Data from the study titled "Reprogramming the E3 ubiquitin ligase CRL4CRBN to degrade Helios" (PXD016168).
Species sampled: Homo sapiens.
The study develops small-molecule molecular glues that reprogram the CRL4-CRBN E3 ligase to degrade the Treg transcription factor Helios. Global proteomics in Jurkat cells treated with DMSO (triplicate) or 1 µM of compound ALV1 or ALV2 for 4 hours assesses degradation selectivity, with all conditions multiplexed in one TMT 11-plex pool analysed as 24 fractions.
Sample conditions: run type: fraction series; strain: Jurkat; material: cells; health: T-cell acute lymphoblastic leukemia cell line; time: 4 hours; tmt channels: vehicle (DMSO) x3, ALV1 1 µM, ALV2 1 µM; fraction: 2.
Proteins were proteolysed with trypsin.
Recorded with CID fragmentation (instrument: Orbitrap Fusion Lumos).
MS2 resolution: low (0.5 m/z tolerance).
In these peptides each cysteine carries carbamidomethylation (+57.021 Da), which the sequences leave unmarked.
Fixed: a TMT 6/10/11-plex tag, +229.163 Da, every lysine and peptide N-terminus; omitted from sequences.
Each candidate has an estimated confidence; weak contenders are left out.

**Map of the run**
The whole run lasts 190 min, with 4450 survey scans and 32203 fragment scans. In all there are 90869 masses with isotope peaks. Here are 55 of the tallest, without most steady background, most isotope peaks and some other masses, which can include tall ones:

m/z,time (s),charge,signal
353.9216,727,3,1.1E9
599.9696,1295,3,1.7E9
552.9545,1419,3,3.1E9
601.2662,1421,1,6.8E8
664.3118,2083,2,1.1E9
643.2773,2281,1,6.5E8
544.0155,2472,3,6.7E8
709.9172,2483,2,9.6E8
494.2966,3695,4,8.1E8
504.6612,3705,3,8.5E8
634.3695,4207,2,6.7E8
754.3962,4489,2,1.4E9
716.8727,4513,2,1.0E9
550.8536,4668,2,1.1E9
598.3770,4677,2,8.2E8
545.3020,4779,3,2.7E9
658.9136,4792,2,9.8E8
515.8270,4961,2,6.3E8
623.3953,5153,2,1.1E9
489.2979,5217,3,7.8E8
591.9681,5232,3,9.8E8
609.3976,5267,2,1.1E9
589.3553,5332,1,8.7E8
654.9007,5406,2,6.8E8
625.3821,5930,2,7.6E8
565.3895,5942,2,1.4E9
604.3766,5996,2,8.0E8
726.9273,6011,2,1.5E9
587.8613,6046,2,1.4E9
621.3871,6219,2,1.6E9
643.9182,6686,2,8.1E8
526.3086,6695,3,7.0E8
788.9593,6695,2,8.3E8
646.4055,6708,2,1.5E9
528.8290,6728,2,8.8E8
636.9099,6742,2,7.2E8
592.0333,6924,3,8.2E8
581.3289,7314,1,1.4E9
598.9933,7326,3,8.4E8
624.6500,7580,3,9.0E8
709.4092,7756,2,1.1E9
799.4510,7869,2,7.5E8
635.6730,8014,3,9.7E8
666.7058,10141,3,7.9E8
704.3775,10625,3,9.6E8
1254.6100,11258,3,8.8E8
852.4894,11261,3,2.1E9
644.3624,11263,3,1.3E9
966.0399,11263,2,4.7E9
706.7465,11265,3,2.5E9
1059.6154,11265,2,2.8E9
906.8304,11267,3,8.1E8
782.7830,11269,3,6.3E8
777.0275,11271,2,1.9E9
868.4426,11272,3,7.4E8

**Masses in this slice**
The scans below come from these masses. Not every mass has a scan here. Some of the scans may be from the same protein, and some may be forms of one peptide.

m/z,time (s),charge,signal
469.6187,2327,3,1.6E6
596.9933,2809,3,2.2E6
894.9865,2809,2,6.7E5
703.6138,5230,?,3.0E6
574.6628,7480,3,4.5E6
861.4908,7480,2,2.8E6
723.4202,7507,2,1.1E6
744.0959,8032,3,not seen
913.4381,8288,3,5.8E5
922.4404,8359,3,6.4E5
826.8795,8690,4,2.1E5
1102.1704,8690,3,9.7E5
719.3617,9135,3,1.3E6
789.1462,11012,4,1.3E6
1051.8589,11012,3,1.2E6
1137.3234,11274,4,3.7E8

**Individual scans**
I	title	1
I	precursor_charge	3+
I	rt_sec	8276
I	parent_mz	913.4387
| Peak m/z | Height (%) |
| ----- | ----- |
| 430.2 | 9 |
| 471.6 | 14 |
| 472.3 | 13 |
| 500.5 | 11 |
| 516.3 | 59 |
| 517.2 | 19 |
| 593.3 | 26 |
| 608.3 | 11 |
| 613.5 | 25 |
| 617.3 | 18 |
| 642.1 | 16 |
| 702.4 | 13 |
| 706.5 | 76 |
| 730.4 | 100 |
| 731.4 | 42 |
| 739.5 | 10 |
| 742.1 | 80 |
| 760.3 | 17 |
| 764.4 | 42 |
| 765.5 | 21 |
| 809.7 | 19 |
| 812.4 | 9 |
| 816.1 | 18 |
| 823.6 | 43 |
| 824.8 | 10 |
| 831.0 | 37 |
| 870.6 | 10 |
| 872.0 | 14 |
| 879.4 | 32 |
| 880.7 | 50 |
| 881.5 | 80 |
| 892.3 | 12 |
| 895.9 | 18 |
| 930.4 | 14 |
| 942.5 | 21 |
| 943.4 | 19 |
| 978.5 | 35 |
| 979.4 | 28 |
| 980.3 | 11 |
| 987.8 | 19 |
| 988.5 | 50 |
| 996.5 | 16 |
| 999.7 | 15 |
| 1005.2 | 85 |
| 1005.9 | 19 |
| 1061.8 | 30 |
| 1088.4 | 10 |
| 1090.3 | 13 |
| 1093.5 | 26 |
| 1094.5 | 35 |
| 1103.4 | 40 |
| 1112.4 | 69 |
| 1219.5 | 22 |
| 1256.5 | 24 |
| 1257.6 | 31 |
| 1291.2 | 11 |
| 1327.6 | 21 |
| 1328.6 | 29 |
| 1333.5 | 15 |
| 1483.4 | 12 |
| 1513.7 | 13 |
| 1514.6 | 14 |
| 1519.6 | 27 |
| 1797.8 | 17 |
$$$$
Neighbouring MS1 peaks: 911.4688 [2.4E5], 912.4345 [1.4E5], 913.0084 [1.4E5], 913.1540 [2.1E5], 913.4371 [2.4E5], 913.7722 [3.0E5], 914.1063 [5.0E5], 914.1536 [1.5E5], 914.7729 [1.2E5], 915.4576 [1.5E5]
ID: VTYHPDGPEGQ(+0.98)AYDVDFTPPFR, fairly confident, 95%
From: Lysine--tRNA ligase (KARS1, Q15046)
Fragment assignments: b2 = 430.2; b6++ = 471.6; b7++ = 500.5; y4 = 516.3; y4 isotope = 517.2; b3 = 593.3; b9++ = 613.5; y5 = 617.3; b10++ = 642.1; a4 = 702.4; b11++ = 706.5; b4 = 730.4; b4 isotope = 731.4; b12++ = 742.1; y6 = 764.4; y6 isotope = 765.5; b13++ = 823.6; y15++ = 870.6; b14-H2O++ = 872.0; y7 = 879.4; b14++ = 880.7; b15++ = 930.4; b6 = 942.5; y8 = 978.5; y8 isotope = 979.4; b16++ = 987.8; y18++ = 1005.2; b17++ = 1061.8; y9 = 1093.5; b18++ = 1112.4; y10 = 1256.5; y11 = 1327.6; y13 = 1513.7; y13 isotope = 1514.6

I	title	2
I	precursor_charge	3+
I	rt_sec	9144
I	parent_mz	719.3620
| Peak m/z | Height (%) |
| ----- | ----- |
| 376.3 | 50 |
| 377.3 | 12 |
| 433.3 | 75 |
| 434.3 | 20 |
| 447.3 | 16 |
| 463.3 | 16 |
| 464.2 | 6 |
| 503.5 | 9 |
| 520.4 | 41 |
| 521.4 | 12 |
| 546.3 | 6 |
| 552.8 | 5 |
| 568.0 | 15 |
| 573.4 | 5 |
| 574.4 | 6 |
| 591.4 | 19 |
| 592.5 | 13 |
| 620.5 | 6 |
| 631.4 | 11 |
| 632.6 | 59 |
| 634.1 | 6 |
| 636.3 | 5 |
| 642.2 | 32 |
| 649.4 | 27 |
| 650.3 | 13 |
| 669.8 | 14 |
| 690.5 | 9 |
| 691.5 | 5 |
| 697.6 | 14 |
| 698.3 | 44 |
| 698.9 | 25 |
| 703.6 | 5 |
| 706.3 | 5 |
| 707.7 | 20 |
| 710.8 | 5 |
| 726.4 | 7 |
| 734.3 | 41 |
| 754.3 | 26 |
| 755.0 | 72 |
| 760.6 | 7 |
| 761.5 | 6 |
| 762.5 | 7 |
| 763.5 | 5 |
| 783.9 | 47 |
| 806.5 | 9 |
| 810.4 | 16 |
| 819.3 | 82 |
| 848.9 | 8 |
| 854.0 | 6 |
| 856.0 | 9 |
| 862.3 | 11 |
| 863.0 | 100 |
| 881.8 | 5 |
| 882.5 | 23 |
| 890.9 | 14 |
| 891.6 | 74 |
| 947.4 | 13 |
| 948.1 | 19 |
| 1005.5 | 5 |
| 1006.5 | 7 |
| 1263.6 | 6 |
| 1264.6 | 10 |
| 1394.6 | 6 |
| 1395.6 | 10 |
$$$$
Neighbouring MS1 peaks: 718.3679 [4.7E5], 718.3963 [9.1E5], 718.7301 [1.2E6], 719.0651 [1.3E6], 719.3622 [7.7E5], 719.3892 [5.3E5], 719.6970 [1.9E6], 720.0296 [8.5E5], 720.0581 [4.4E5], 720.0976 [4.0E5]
ID: TTTDDELEEMLESGK, confident, 99%
From: Syntaxin-2 (STX2, P32856)
Fragment assignments: y1 = 376.3; y1 isotope = 377.3; y2 = 433.3; y2 isotope = 434.3; y6++ = 447.3; y3 = 520.4; y3 isotope = 521.4; b8++ = 568.0; y4-H2O = 631.4; b9++ or y9++ = 632.6; y4 = 649.4; y4 isotope = 650.3; b10++ = 698.3; b11++ = 754.3; y11++ = 755.0; y5 = 762.5; b12++ = 819.3; b13++ = 862.3; y13++ = 863.0; b14++ = 890.9; b7 = 1005.5; b9 = 1263.6; y9 = 1264.6; b10 = 1394.6

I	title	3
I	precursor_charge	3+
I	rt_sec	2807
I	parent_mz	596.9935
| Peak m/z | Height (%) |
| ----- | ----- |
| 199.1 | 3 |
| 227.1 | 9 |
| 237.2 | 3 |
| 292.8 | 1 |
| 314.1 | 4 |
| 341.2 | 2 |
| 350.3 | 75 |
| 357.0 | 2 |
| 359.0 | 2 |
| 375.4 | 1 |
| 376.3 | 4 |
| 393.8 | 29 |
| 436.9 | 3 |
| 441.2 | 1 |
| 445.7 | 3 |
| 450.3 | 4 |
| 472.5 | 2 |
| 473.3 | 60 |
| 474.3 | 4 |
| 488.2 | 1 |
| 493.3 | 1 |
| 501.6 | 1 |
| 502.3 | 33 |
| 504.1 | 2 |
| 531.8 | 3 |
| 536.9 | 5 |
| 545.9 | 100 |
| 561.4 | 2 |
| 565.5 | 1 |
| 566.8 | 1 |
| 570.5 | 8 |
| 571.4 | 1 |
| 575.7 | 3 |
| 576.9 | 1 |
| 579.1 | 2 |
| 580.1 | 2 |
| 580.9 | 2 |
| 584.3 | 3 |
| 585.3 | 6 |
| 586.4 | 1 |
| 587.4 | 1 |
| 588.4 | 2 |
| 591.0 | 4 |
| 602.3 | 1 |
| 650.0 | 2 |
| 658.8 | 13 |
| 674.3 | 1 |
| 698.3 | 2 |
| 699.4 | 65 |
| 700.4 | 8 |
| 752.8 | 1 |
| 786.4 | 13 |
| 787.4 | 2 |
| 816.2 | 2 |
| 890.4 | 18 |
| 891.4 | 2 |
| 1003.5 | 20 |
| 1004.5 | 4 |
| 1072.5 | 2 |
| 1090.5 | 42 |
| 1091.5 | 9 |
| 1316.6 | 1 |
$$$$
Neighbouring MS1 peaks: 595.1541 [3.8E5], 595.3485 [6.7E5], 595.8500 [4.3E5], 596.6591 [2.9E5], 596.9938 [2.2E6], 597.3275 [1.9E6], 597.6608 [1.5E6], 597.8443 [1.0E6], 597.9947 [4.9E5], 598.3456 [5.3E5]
ID: VEESSEISPEPK, confident, 99%
From: Ubiquitin carboxyl-terminal hydrolase 1 (USP1, O94782)
Fragment assignments: y2++ = 237.2; y4++ = 350.3; y1 = 376.3; y5++ = 393.8; b6-H2O++ = 436.9; b6++ = 445.7; y6++ = 450.3; y2 = 473.3; y2 isotope = 474.3; b7++ = 502.3; b8-H2O++ = 536.9; b8++ = 545.9; y3-H2O = 584.3; parent-H2O+++ = 591.0; b10++ = 658.8; y4 = 699.4; y4 isotope = 700.4; y5 = 786.4; y5 isotope = 787.4; b6 = 890.4; b6 isotope = 891.4; b7 = 1003.5; b7 isotope = 1004.5; b8-H2O = 1072.5; b8 = 1090.5; b8 isotope = 1091.5

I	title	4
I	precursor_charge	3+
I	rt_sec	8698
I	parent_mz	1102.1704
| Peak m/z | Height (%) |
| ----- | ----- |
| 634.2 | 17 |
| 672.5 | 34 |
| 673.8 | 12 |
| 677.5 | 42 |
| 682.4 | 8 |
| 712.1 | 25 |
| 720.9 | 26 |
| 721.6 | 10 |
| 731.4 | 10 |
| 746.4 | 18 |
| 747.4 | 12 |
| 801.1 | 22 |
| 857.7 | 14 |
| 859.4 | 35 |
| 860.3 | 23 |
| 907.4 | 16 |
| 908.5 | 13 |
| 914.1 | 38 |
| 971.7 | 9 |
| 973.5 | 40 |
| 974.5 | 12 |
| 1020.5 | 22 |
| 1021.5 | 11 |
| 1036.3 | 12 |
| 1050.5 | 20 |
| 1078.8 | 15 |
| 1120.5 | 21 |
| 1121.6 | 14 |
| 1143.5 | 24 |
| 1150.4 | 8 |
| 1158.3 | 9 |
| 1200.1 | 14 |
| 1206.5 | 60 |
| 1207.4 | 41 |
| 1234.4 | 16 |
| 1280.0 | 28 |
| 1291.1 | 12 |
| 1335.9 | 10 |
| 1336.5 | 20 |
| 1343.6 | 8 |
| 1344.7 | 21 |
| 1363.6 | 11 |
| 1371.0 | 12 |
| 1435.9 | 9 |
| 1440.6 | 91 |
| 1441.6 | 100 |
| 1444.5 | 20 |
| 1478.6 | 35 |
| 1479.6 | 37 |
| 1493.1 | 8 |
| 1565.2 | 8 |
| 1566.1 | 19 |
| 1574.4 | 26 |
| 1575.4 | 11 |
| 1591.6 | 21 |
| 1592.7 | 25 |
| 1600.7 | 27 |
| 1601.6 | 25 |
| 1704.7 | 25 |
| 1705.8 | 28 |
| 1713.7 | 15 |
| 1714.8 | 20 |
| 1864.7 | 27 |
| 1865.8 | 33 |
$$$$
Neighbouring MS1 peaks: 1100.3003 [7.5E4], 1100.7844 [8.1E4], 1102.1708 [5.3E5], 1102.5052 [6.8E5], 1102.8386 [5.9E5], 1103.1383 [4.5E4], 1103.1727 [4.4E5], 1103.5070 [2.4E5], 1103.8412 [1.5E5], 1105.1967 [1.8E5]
ID: EEEELNFNEDILCPHGELCISENER, confident, 99%
From: Ubiquitin carboxyl-terminal hydrolase 48 (USP48, Q86UV5)
Fragment assignments: y5 = 634.2; y11++ = 672.5; y12++ = 720.9; b4 = 746.4; y6 = 747.4; y13++ = 801.1; y14++ = 857.7; b5 = 859.4; b5 isotope = 860.3; y7 = 907.4; y15++ = 914.1; y16++ = 971.7; b6 = 973.5; b6 isotope = 974.5; y8 = 1020.5; y8 isotope = 1021.5; y17++ = 1036.3; b15++ = 1050.5; b16++ = 1078.8; b7 = 1120.5; b7 isotope = 1121.6; b17++ = 1143.5; y10 = 1206.5; y10 isotope = 1207.4; b8 = 1234.4; y21++ or b19++ = 1280.0; y11 = 1343.6; y22++ = 1344.7; b9 = 1363.6; y12 = 1440.6; y12 isotope = 1441.6; b22++ = 1444.5; b10 = 1478.6; b10 isotope = 1479.6; b23-NH3++ = 1493.1; b24++ = 1566.1; b11 = 1591.6; b11 isotope = 1592.7; y13 = 1600.7; y13 isotope = 1601.6; b12 = 1704.7; b12 isotope = 1705.8; y14 = 1713.7; y14 isotope = 1714.8; b13 = 1864.7; b13 isotope = 1865.8

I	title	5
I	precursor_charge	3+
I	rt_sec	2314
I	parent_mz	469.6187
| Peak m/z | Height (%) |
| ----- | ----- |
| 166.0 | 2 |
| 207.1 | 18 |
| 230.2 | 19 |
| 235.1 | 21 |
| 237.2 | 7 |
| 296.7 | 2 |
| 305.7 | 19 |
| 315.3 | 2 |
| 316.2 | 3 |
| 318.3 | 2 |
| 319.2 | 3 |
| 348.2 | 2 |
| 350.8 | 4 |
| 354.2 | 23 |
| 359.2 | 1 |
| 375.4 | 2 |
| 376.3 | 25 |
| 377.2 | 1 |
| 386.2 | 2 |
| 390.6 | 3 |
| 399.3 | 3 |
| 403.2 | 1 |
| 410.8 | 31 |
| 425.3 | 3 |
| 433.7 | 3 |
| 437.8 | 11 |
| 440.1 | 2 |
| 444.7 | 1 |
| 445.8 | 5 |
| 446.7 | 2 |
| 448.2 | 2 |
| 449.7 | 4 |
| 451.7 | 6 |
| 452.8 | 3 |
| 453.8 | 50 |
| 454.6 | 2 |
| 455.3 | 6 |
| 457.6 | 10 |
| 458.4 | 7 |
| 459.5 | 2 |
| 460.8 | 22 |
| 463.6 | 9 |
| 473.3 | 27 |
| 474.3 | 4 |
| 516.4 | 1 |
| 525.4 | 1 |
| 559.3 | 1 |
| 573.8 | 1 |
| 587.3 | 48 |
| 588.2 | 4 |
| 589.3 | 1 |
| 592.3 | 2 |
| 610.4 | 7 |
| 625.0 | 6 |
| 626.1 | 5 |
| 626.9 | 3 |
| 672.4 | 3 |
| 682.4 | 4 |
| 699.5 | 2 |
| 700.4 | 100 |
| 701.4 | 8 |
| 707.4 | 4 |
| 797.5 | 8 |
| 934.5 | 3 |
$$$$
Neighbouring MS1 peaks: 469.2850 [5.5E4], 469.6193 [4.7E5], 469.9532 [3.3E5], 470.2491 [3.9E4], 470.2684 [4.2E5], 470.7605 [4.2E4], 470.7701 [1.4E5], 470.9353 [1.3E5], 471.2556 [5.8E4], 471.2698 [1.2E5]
ID: VEEIPHPK, confident, 99%
From: Ubiquitin carboxyl-terminal hydrolase 1 (USP1, O94782)
Fragment assignments: y3++ = 305.7; b4++ = 350.8; y4++ = 354.2; y1 = 376.3; y1 isotope = 377.2; b5++ = 399.3; y5++ = 410.8; y2-H2O = 455.3; parent-H2O+++ = 463.6; y2 = 473.3; y2 isotope = 474.3; b3 = 587.3; b3 isotope = 588.2; y3 = 610.4; b4-H2O = 682.4; b4 = 700.4; b4 isotope = 701.4; y4 = 707.4; b5 = 797.5; b6 = 934.5

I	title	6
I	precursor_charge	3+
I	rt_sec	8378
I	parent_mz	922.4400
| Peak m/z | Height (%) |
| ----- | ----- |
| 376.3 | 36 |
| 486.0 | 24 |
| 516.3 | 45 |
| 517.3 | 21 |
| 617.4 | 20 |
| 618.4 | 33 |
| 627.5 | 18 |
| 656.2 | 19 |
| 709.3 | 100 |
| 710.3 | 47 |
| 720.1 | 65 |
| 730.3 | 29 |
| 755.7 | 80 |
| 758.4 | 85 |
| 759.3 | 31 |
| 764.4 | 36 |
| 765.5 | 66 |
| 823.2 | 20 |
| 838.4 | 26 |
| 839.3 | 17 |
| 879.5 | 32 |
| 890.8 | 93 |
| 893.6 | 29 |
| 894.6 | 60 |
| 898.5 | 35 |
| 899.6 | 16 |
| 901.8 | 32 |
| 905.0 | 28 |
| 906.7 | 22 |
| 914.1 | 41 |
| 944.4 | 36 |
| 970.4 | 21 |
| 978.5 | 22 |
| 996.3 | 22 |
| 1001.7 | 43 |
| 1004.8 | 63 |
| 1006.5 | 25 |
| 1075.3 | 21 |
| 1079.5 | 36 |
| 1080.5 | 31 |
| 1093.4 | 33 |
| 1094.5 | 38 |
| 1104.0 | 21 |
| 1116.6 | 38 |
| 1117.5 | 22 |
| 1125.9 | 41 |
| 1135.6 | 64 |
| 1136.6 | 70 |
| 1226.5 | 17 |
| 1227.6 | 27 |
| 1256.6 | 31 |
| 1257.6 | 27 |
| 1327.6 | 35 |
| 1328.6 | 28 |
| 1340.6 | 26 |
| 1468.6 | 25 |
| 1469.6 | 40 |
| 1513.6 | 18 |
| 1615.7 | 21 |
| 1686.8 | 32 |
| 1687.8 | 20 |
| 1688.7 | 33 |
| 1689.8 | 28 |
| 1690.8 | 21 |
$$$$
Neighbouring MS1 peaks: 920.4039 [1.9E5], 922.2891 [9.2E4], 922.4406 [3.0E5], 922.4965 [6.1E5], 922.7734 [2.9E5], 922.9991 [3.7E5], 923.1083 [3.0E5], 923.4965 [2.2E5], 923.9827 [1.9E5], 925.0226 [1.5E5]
Relative to scan 1, the neutral mass is about 27.00 Da heavier. Recurring here: that scan's y5, y6, y7, y8, y9, y10, y11 and y18++. Moved by the same mass, divided by the ion's charge: scan 1's b9++ to 627.5, b11++ to 720.1, b12++ to 755.7, b14++ to 894.6, b15++ to 944.4.
ID: VT(+27.99)YHPDGPEGQAYDVDFTPPFR, fairly confident, 85%
From: Lysine--tRNA ligase (KARS1, Q15046)
Fragment assignments: b6++ = 486.0; y4 = 516.3; y4 isotope = 517.3; y5 = 617.4; b9++ = 627.5; b10++ or y11-NH3++ = 656.2; b11++ = 720.1; a4 = 730.3; b12++ = 755.7; b4 = 758.4; b4 isotope = 759.3; y6 = 764.4; y7 = 879.5; b14++ = 894.6; y16++ = 898.5; b15++ = 944.4; b6 = 970.4; y8 = 978.5; b16++ = 1001.7; y18++ = 1004.8; b17++ = 1075.3; y9 = 1093.4; b18-H2O++ = 1116.6; b18++ = 1125.9; y10 = 1256.6; y10 isotope = 1257.6; y11 = 1327.6; y11 isotope = 1328.6

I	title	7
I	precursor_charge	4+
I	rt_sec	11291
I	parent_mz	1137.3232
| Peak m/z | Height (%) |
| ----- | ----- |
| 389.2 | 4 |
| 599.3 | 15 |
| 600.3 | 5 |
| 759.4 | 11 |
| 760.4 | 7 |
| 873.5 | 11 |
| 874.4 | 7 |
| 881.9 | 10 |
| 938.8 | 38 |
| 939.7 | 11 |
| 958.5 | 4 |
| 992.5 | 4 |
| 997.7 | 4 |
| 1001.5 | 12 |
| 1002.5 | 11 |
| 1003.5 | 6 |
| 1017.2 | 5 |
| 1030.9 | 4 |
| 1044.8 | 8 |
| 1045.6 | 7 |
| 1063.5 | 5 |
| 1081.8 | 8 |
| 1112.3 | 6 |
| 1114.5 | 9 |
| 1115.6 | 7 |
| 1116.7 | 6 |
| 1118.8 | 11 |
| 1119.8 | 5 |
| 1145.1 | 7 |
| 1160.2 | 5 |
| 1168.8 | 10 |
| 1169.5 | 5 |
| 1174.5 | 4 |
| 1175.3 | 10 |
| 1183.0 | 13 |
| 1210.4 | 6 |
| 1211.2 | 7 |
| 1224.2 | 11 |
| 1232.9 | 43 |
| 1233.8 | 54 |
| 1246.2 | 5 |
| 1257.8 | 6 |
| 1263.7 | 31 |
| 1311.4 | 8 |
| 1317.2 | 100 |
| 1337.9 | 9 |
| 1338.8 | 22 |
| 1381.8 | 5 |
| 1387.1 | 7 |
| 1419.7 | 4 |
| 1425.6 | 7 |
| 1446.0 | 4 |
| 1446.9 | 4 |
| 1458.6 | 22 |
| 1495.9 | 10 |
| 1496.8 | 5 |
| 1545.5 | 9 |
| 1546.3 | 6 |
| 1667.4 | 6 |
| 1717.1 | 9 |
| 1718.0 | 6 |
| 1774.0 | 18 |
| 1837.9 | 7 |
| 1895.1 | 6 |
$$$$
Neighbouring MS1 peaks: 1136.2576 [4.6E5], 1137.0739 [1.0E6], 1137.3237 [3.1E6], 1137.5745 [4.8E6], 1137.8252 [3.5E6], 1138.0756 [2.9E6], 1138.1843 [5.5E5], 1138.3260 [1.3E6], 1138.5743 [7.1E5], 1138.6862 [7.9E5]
ID: FLGPEIFFHPEFANPDFTQPISEVVDEVIQNCPIDVR picked at isotope +1, doubtful, 35%; or FLGPEIFFHPEFAN(+0.98)PDFTQPISEVVDEVIQNCPIDVR, doubtful, 30%
The extra dalton could be deamidation or an isotope peak.
From: Actin-related protein 3 (ACTR3, P61158), if the peptide is right
Fragment assignments for the leading candidate: y3 = 389.2; y5 = 599.3; y5 isotope = 600.3; y6 = 759.4; y7 = 873.5; y7 isotope = 874.4; b13++ = 881.9; b14++ = 938.8; y8 = 1001.5; y9 = 1114.5; y9 isotope = 1115.6; b18++ = 1168.8; b19++ = 1232.9; b21++ = 1337.9

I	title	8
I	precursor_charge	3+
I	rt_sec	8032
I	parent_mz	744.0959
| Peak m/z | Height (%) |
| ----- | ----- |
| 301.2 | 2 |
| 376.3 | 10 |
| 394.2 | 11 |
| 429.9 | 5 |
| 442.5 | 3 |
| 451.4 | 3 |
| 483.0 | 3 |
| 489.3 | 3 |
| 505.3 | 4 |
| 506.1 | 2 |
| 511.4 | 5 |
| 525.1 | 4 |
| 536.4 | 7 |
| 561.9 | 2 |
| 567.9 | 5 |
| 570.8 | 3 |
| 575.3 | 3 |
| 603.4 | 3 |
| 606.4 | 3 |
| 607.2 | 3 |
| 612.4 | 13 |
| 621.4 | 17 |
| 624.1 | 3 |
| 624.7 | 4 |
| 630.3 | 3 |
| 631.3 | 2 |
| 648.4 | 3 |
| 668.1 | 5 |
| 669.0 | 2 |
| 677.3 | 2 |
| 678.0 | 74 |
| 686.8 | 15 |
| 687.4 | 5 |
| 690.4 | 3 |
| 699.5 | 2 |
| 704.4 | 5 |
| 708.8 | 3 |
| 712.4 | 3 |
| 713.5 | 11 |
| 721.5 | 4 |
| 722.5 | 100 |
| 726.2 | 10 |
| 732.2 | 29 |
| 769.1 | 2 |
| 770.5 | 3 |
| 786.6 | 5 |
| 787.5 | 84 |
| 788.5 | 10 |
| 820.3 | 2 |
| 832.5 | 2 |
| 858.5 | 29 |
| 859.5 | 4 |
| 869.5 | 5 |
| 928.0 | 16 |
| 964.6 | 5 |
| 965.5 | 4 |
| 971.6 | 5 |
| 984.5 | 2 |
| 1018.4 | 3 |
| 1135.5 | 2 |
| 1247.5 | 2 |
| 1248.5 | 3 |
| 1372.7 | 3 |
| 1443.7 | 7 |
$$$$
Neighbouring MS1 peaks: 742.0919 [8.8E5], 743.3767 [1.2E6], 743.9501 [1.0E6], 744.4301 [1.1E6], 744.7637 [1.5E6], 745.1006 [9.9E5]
ID: APLTSGIDSSTLAPSNLK, confident, 99%
From: Zinc finger protein 217 (ZNF217, O75362)
Fragment assignments: b1 = 301.2; y1 = 376.3; y5++ = 394.2; y6++ = 429.9; y2 = 489.3; b3 = 511.4; b9++ = 536.4; y3 = 603.4; b4 = 612.4; b11-H2O++ = 621.4; b12-H2O++ = 678.0; b12++ = 686.8; y4 = 690.4; b5 = 699.5; b13-H2O++ = 713.5; b13++ = 722.5; y5-NH3 = 770.5; y5 = 787.5; y5 isotope = 788.5; y6 = 858.5; y6 isotope = 859.5; b7 = 869.5; b17++ = 928.0; y7 = 971.6; b8 = 984.5; b12 = 1372.7; b13 = 1443.7

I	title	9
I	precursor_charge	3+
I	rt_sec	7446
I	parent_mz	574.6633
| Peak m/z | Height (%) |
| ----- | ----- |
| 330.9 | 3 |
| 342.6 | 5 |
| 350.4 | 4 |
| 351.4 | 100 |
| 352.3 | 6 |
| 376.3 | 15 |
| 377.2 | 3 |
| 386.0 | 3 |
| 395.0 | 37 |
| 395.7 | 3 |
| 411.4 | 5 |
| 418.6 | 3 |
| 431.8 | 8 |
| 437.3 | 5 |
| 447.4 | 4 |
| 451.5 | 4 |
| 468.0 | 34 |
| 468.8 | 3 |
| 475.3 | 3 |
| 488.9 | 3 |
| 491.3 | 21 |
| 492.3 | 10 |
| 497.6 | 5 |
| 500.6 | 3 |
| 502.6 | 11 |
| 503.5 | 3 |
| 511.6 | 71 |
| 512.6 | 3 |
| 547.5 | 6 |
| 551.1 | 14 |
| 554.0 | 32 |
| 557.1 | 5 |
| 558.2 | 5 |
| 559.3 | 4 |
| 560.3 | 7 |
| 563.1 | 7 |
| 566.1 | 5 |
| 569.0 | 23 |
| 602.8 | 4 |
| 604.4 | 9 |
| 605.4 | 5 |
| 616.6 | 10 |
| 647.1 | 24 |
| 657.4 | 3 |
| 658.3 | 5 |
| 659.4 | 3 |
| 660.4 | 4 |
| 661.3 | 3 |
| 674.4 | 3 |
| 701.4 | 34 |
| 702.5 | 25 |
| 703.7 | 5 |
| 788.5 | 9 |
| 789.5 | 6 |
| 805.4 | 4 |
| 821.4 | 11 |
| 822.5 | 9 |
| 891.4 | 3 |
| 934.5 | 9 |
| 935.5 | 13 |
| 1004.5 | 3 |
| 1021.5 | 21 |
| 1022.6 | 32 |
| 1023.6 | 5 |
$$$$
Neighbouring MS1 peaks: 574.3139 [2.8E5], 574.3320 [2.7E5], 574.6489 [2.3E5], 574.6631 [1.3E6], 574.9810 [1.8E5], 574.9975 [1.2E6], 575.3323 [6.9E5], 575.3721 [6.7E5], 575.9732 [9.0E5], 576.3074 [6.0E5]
ID: VEAEYLSPLDK, confident, 99%
From: Zinc finger protein 217 (ZNF217, O75362)
Fragment assignments: y4++ = 351.4; y1 = 376.3; y1 isotope = 377.2; y5++ = 395.0; y6++ = 451.5; b6++ = 468.0; y2 = 491.3; b7++ = 511.6; parent-H2O+++ = 569.0; y3 = 604.4; y3 isotope = 605.4; b9++ = 616.6; b4 = 658.3; b4 isotope = 659.4; y4 = 701.4; y5 = 788.5; b5 = 821.4; b6 = 934.5; b7 = 1021.5

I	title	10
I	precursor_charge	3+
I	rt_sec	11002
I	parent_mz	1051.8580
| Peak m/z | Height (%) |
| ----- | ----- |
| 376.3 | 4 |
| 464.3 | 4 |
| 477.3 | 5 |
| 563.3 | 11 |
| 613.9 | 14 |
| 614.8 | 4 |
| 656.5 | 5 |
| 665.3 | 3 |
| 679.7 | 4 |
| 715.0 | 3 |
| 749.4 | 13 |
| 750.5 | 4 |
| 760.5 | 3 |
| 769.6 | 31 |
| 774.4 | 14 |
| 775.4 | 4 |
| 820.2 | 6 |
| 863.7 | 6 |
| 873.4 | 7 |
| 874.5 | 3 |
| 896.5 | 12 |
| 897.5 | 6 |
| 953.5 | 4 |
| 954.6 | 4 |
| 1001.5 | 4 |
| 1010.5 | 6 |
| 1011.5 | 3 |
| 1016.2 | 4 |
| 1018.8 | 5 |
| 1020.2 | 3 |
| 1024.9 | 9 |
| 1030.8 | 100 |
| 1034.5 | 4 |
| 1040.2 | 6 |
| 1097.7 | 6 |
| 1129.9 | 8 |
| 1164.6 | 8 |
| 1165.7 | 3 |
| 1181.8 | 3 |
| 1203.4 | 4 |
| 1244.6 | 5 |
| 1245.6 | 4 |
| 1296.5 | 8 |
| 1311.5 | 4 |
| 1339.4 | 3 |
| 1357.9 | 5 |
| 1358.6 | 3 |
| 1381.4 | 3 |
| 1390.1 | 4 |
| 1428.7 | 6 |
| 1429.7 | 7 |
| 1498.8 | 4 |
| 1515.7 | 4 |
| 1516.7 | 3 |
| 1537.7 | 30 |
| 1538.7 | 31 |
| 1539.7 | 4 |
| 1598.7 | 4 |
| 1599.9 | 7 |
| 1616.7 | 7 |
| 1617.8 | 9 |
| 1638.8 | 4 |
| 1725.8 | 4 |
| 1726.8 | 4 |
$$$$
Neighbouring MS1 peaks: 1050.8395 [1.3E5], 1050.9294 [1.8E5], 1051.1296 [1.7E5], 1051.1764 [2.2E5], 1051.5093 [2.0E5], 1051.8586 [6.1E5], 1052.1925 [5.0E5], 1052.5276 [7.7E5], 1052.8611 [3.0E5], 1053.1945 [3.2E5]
ID: YAVWFGGSM(+15.99)LASTPEFYQVCHTK, confident, 99%
From: Actin-related protein 3 (ACTR3, P61158)
Fragment assignments: y1 = 376.3; b2 = 464.3; y2 = 477.3; b3 = 563.3; b9-H2O++ = 613.9; y8++ = 656.5; b4 = 749.4; b4 isotope = 750.5; y10++ = 769.6; y4 = 774.4; y4 isotope = 775.4; y5 = 873.4; y5 isotope = 874.5; b5 = 896.5; b5 isotope = 897.5; b6 = 953.5; y6 = 1001.5; b7 = 1010.5; b7 isotope = 1011.5; b8 = 1097.7; y7 = 1164.6; y7 isotope = 1165.7; b9 = 1244.6; b9 isotope = 1245.6; y8 = 1311.5; b11 = 1428.7; b12 = 1515.7; b12 isotope = 1516.7; y10 = 1537.7; y10 isotope = 1538.7; b13 = 1616.7; b13 isotope = 1617.8; y11 = 1638.8; y12 = 1725.8; y12 isotope = 1726.8

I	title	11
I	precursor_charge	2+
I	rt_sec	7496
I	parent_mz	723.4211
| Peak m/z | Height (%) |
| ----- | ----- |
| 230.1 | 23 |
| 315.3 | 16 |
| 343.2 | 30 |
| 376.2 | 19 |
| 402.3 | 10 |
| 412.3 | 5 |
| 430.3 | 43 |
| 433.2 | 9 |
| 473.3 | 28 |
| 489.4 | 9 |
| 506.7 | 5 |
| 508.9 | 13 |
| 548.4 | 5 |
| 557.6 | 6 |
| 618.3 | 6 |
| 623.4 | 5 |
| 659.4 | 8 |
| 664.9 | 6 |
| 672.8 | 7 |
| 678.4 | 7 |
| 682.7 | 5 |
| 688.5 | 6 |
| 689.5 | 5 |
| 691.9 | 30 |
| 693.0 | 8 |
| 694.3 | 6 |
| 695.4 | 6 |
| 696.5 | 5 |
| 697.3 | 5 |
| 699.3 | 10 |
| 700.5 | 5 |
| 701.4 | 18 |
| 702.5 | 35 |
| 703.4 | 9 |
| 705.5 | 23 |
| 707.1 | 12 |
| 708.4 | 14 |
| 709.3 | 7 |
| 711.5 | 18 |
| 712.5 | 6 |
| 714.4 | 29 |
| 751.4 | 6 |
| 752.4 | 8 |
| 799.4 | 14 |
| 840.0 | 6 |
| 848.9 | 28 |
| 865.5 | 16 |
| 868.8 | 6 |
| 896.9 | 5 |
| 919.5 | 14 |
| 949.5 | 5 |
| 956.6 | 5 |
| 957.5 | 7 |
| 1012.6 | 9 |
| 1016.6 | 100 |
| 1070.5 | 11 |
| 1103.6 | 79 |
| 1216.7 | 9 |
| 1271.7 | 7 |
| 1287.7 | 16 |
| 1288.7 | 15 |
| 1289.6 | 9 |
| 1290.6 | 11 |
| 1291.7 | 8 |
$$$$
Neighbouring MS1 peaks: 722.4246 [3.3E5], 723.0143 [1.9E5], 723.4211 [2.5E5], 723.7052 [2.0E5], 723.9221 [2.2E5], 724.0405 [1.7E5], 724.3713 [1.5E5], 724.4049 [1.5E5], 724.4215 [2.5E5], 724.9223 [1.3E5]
ID: LSPPAGLFTSAR, fairly confident, 90%
From: Signal transducer and activator of transcription 5A (STAT5A, P42229)
Fragment assignments: a1 = 315.3; b1 = 343.2; y7++ = 376.2; a2 = 402.3; b2-H2O = 412.3; b2 = 430.3; y10++ = 508.9; b5-NH3 = 678.4; y6 = 694.3; b5 = 695.4; parent-H2O++ = 714.4; y7 = 751.4; b6 = 752.4; b7 = 865.5; y9 = 919.5; b8 = 1012.6; y10 = 1016.6; y11 = 1103.6; b11 = 1271.7

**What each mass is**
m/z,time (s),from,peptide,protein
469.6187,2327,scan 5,VEEIPHPK,USP1
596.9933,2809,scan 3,VEESSEISPEPK,USP1
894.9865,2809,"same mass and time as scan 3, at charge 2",VEESSEISPEPK,USP1
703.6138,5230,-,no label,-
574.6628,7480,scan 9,VEAEYLSPLDK,ZNF217
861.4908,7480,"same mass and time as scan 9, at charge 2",VEAEYLSPLDK,ZNF217
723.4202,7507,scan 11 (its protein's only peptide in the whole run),LSPPAGLFTSAR,STAT5A (rests on one peptide)
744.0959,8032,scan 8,APLTSGIDSSTLAPSNLK,ZNF217
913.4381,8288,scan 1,VTYHPDGPEGQ(+0.98)AYDVDFTPPFR,KARS1
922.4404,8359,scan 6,VT(+27.99)YHPDGPEGQAYDVDFTPPFR,KARS1
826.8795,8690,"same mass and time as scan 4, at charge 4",EEEELNFNEDILCPHGELCISENER,USP48
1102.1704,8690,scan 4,EEEELNFNEDILCPHGELCISENER,USP48
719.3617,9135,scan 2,TTTDDELEEMLESGK,STX2
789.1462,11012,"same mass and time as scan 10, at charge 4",YAVWFGGSM(+15.99)LASTPEFYQVCHTK,ACTR3
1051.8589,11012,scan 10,YAVWFGGSM(+15.99)LASTPEFYQVCHTK,ACTR3
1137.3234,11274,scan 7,FLGPEIFFHPEFANPDFTQPISEVVDEVIQNCPIDVR picked at isotope +1 (only a guess),"ACTR3, if the peptide is right"

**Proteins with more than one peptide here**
- Scans 3 and 5: 2 peptides of Ubiquitin carboxyl-terminal hydrolase 1 (USP1, O94782). These scans cover residues 233-240 and 468-479 of its 785 residues.
- Scans 8 and 9: 2 peptides of Zinc finger protein 217 (ZNF217, O75362). These scans cover residues 100-110 and 802-819 of its 1048 residues.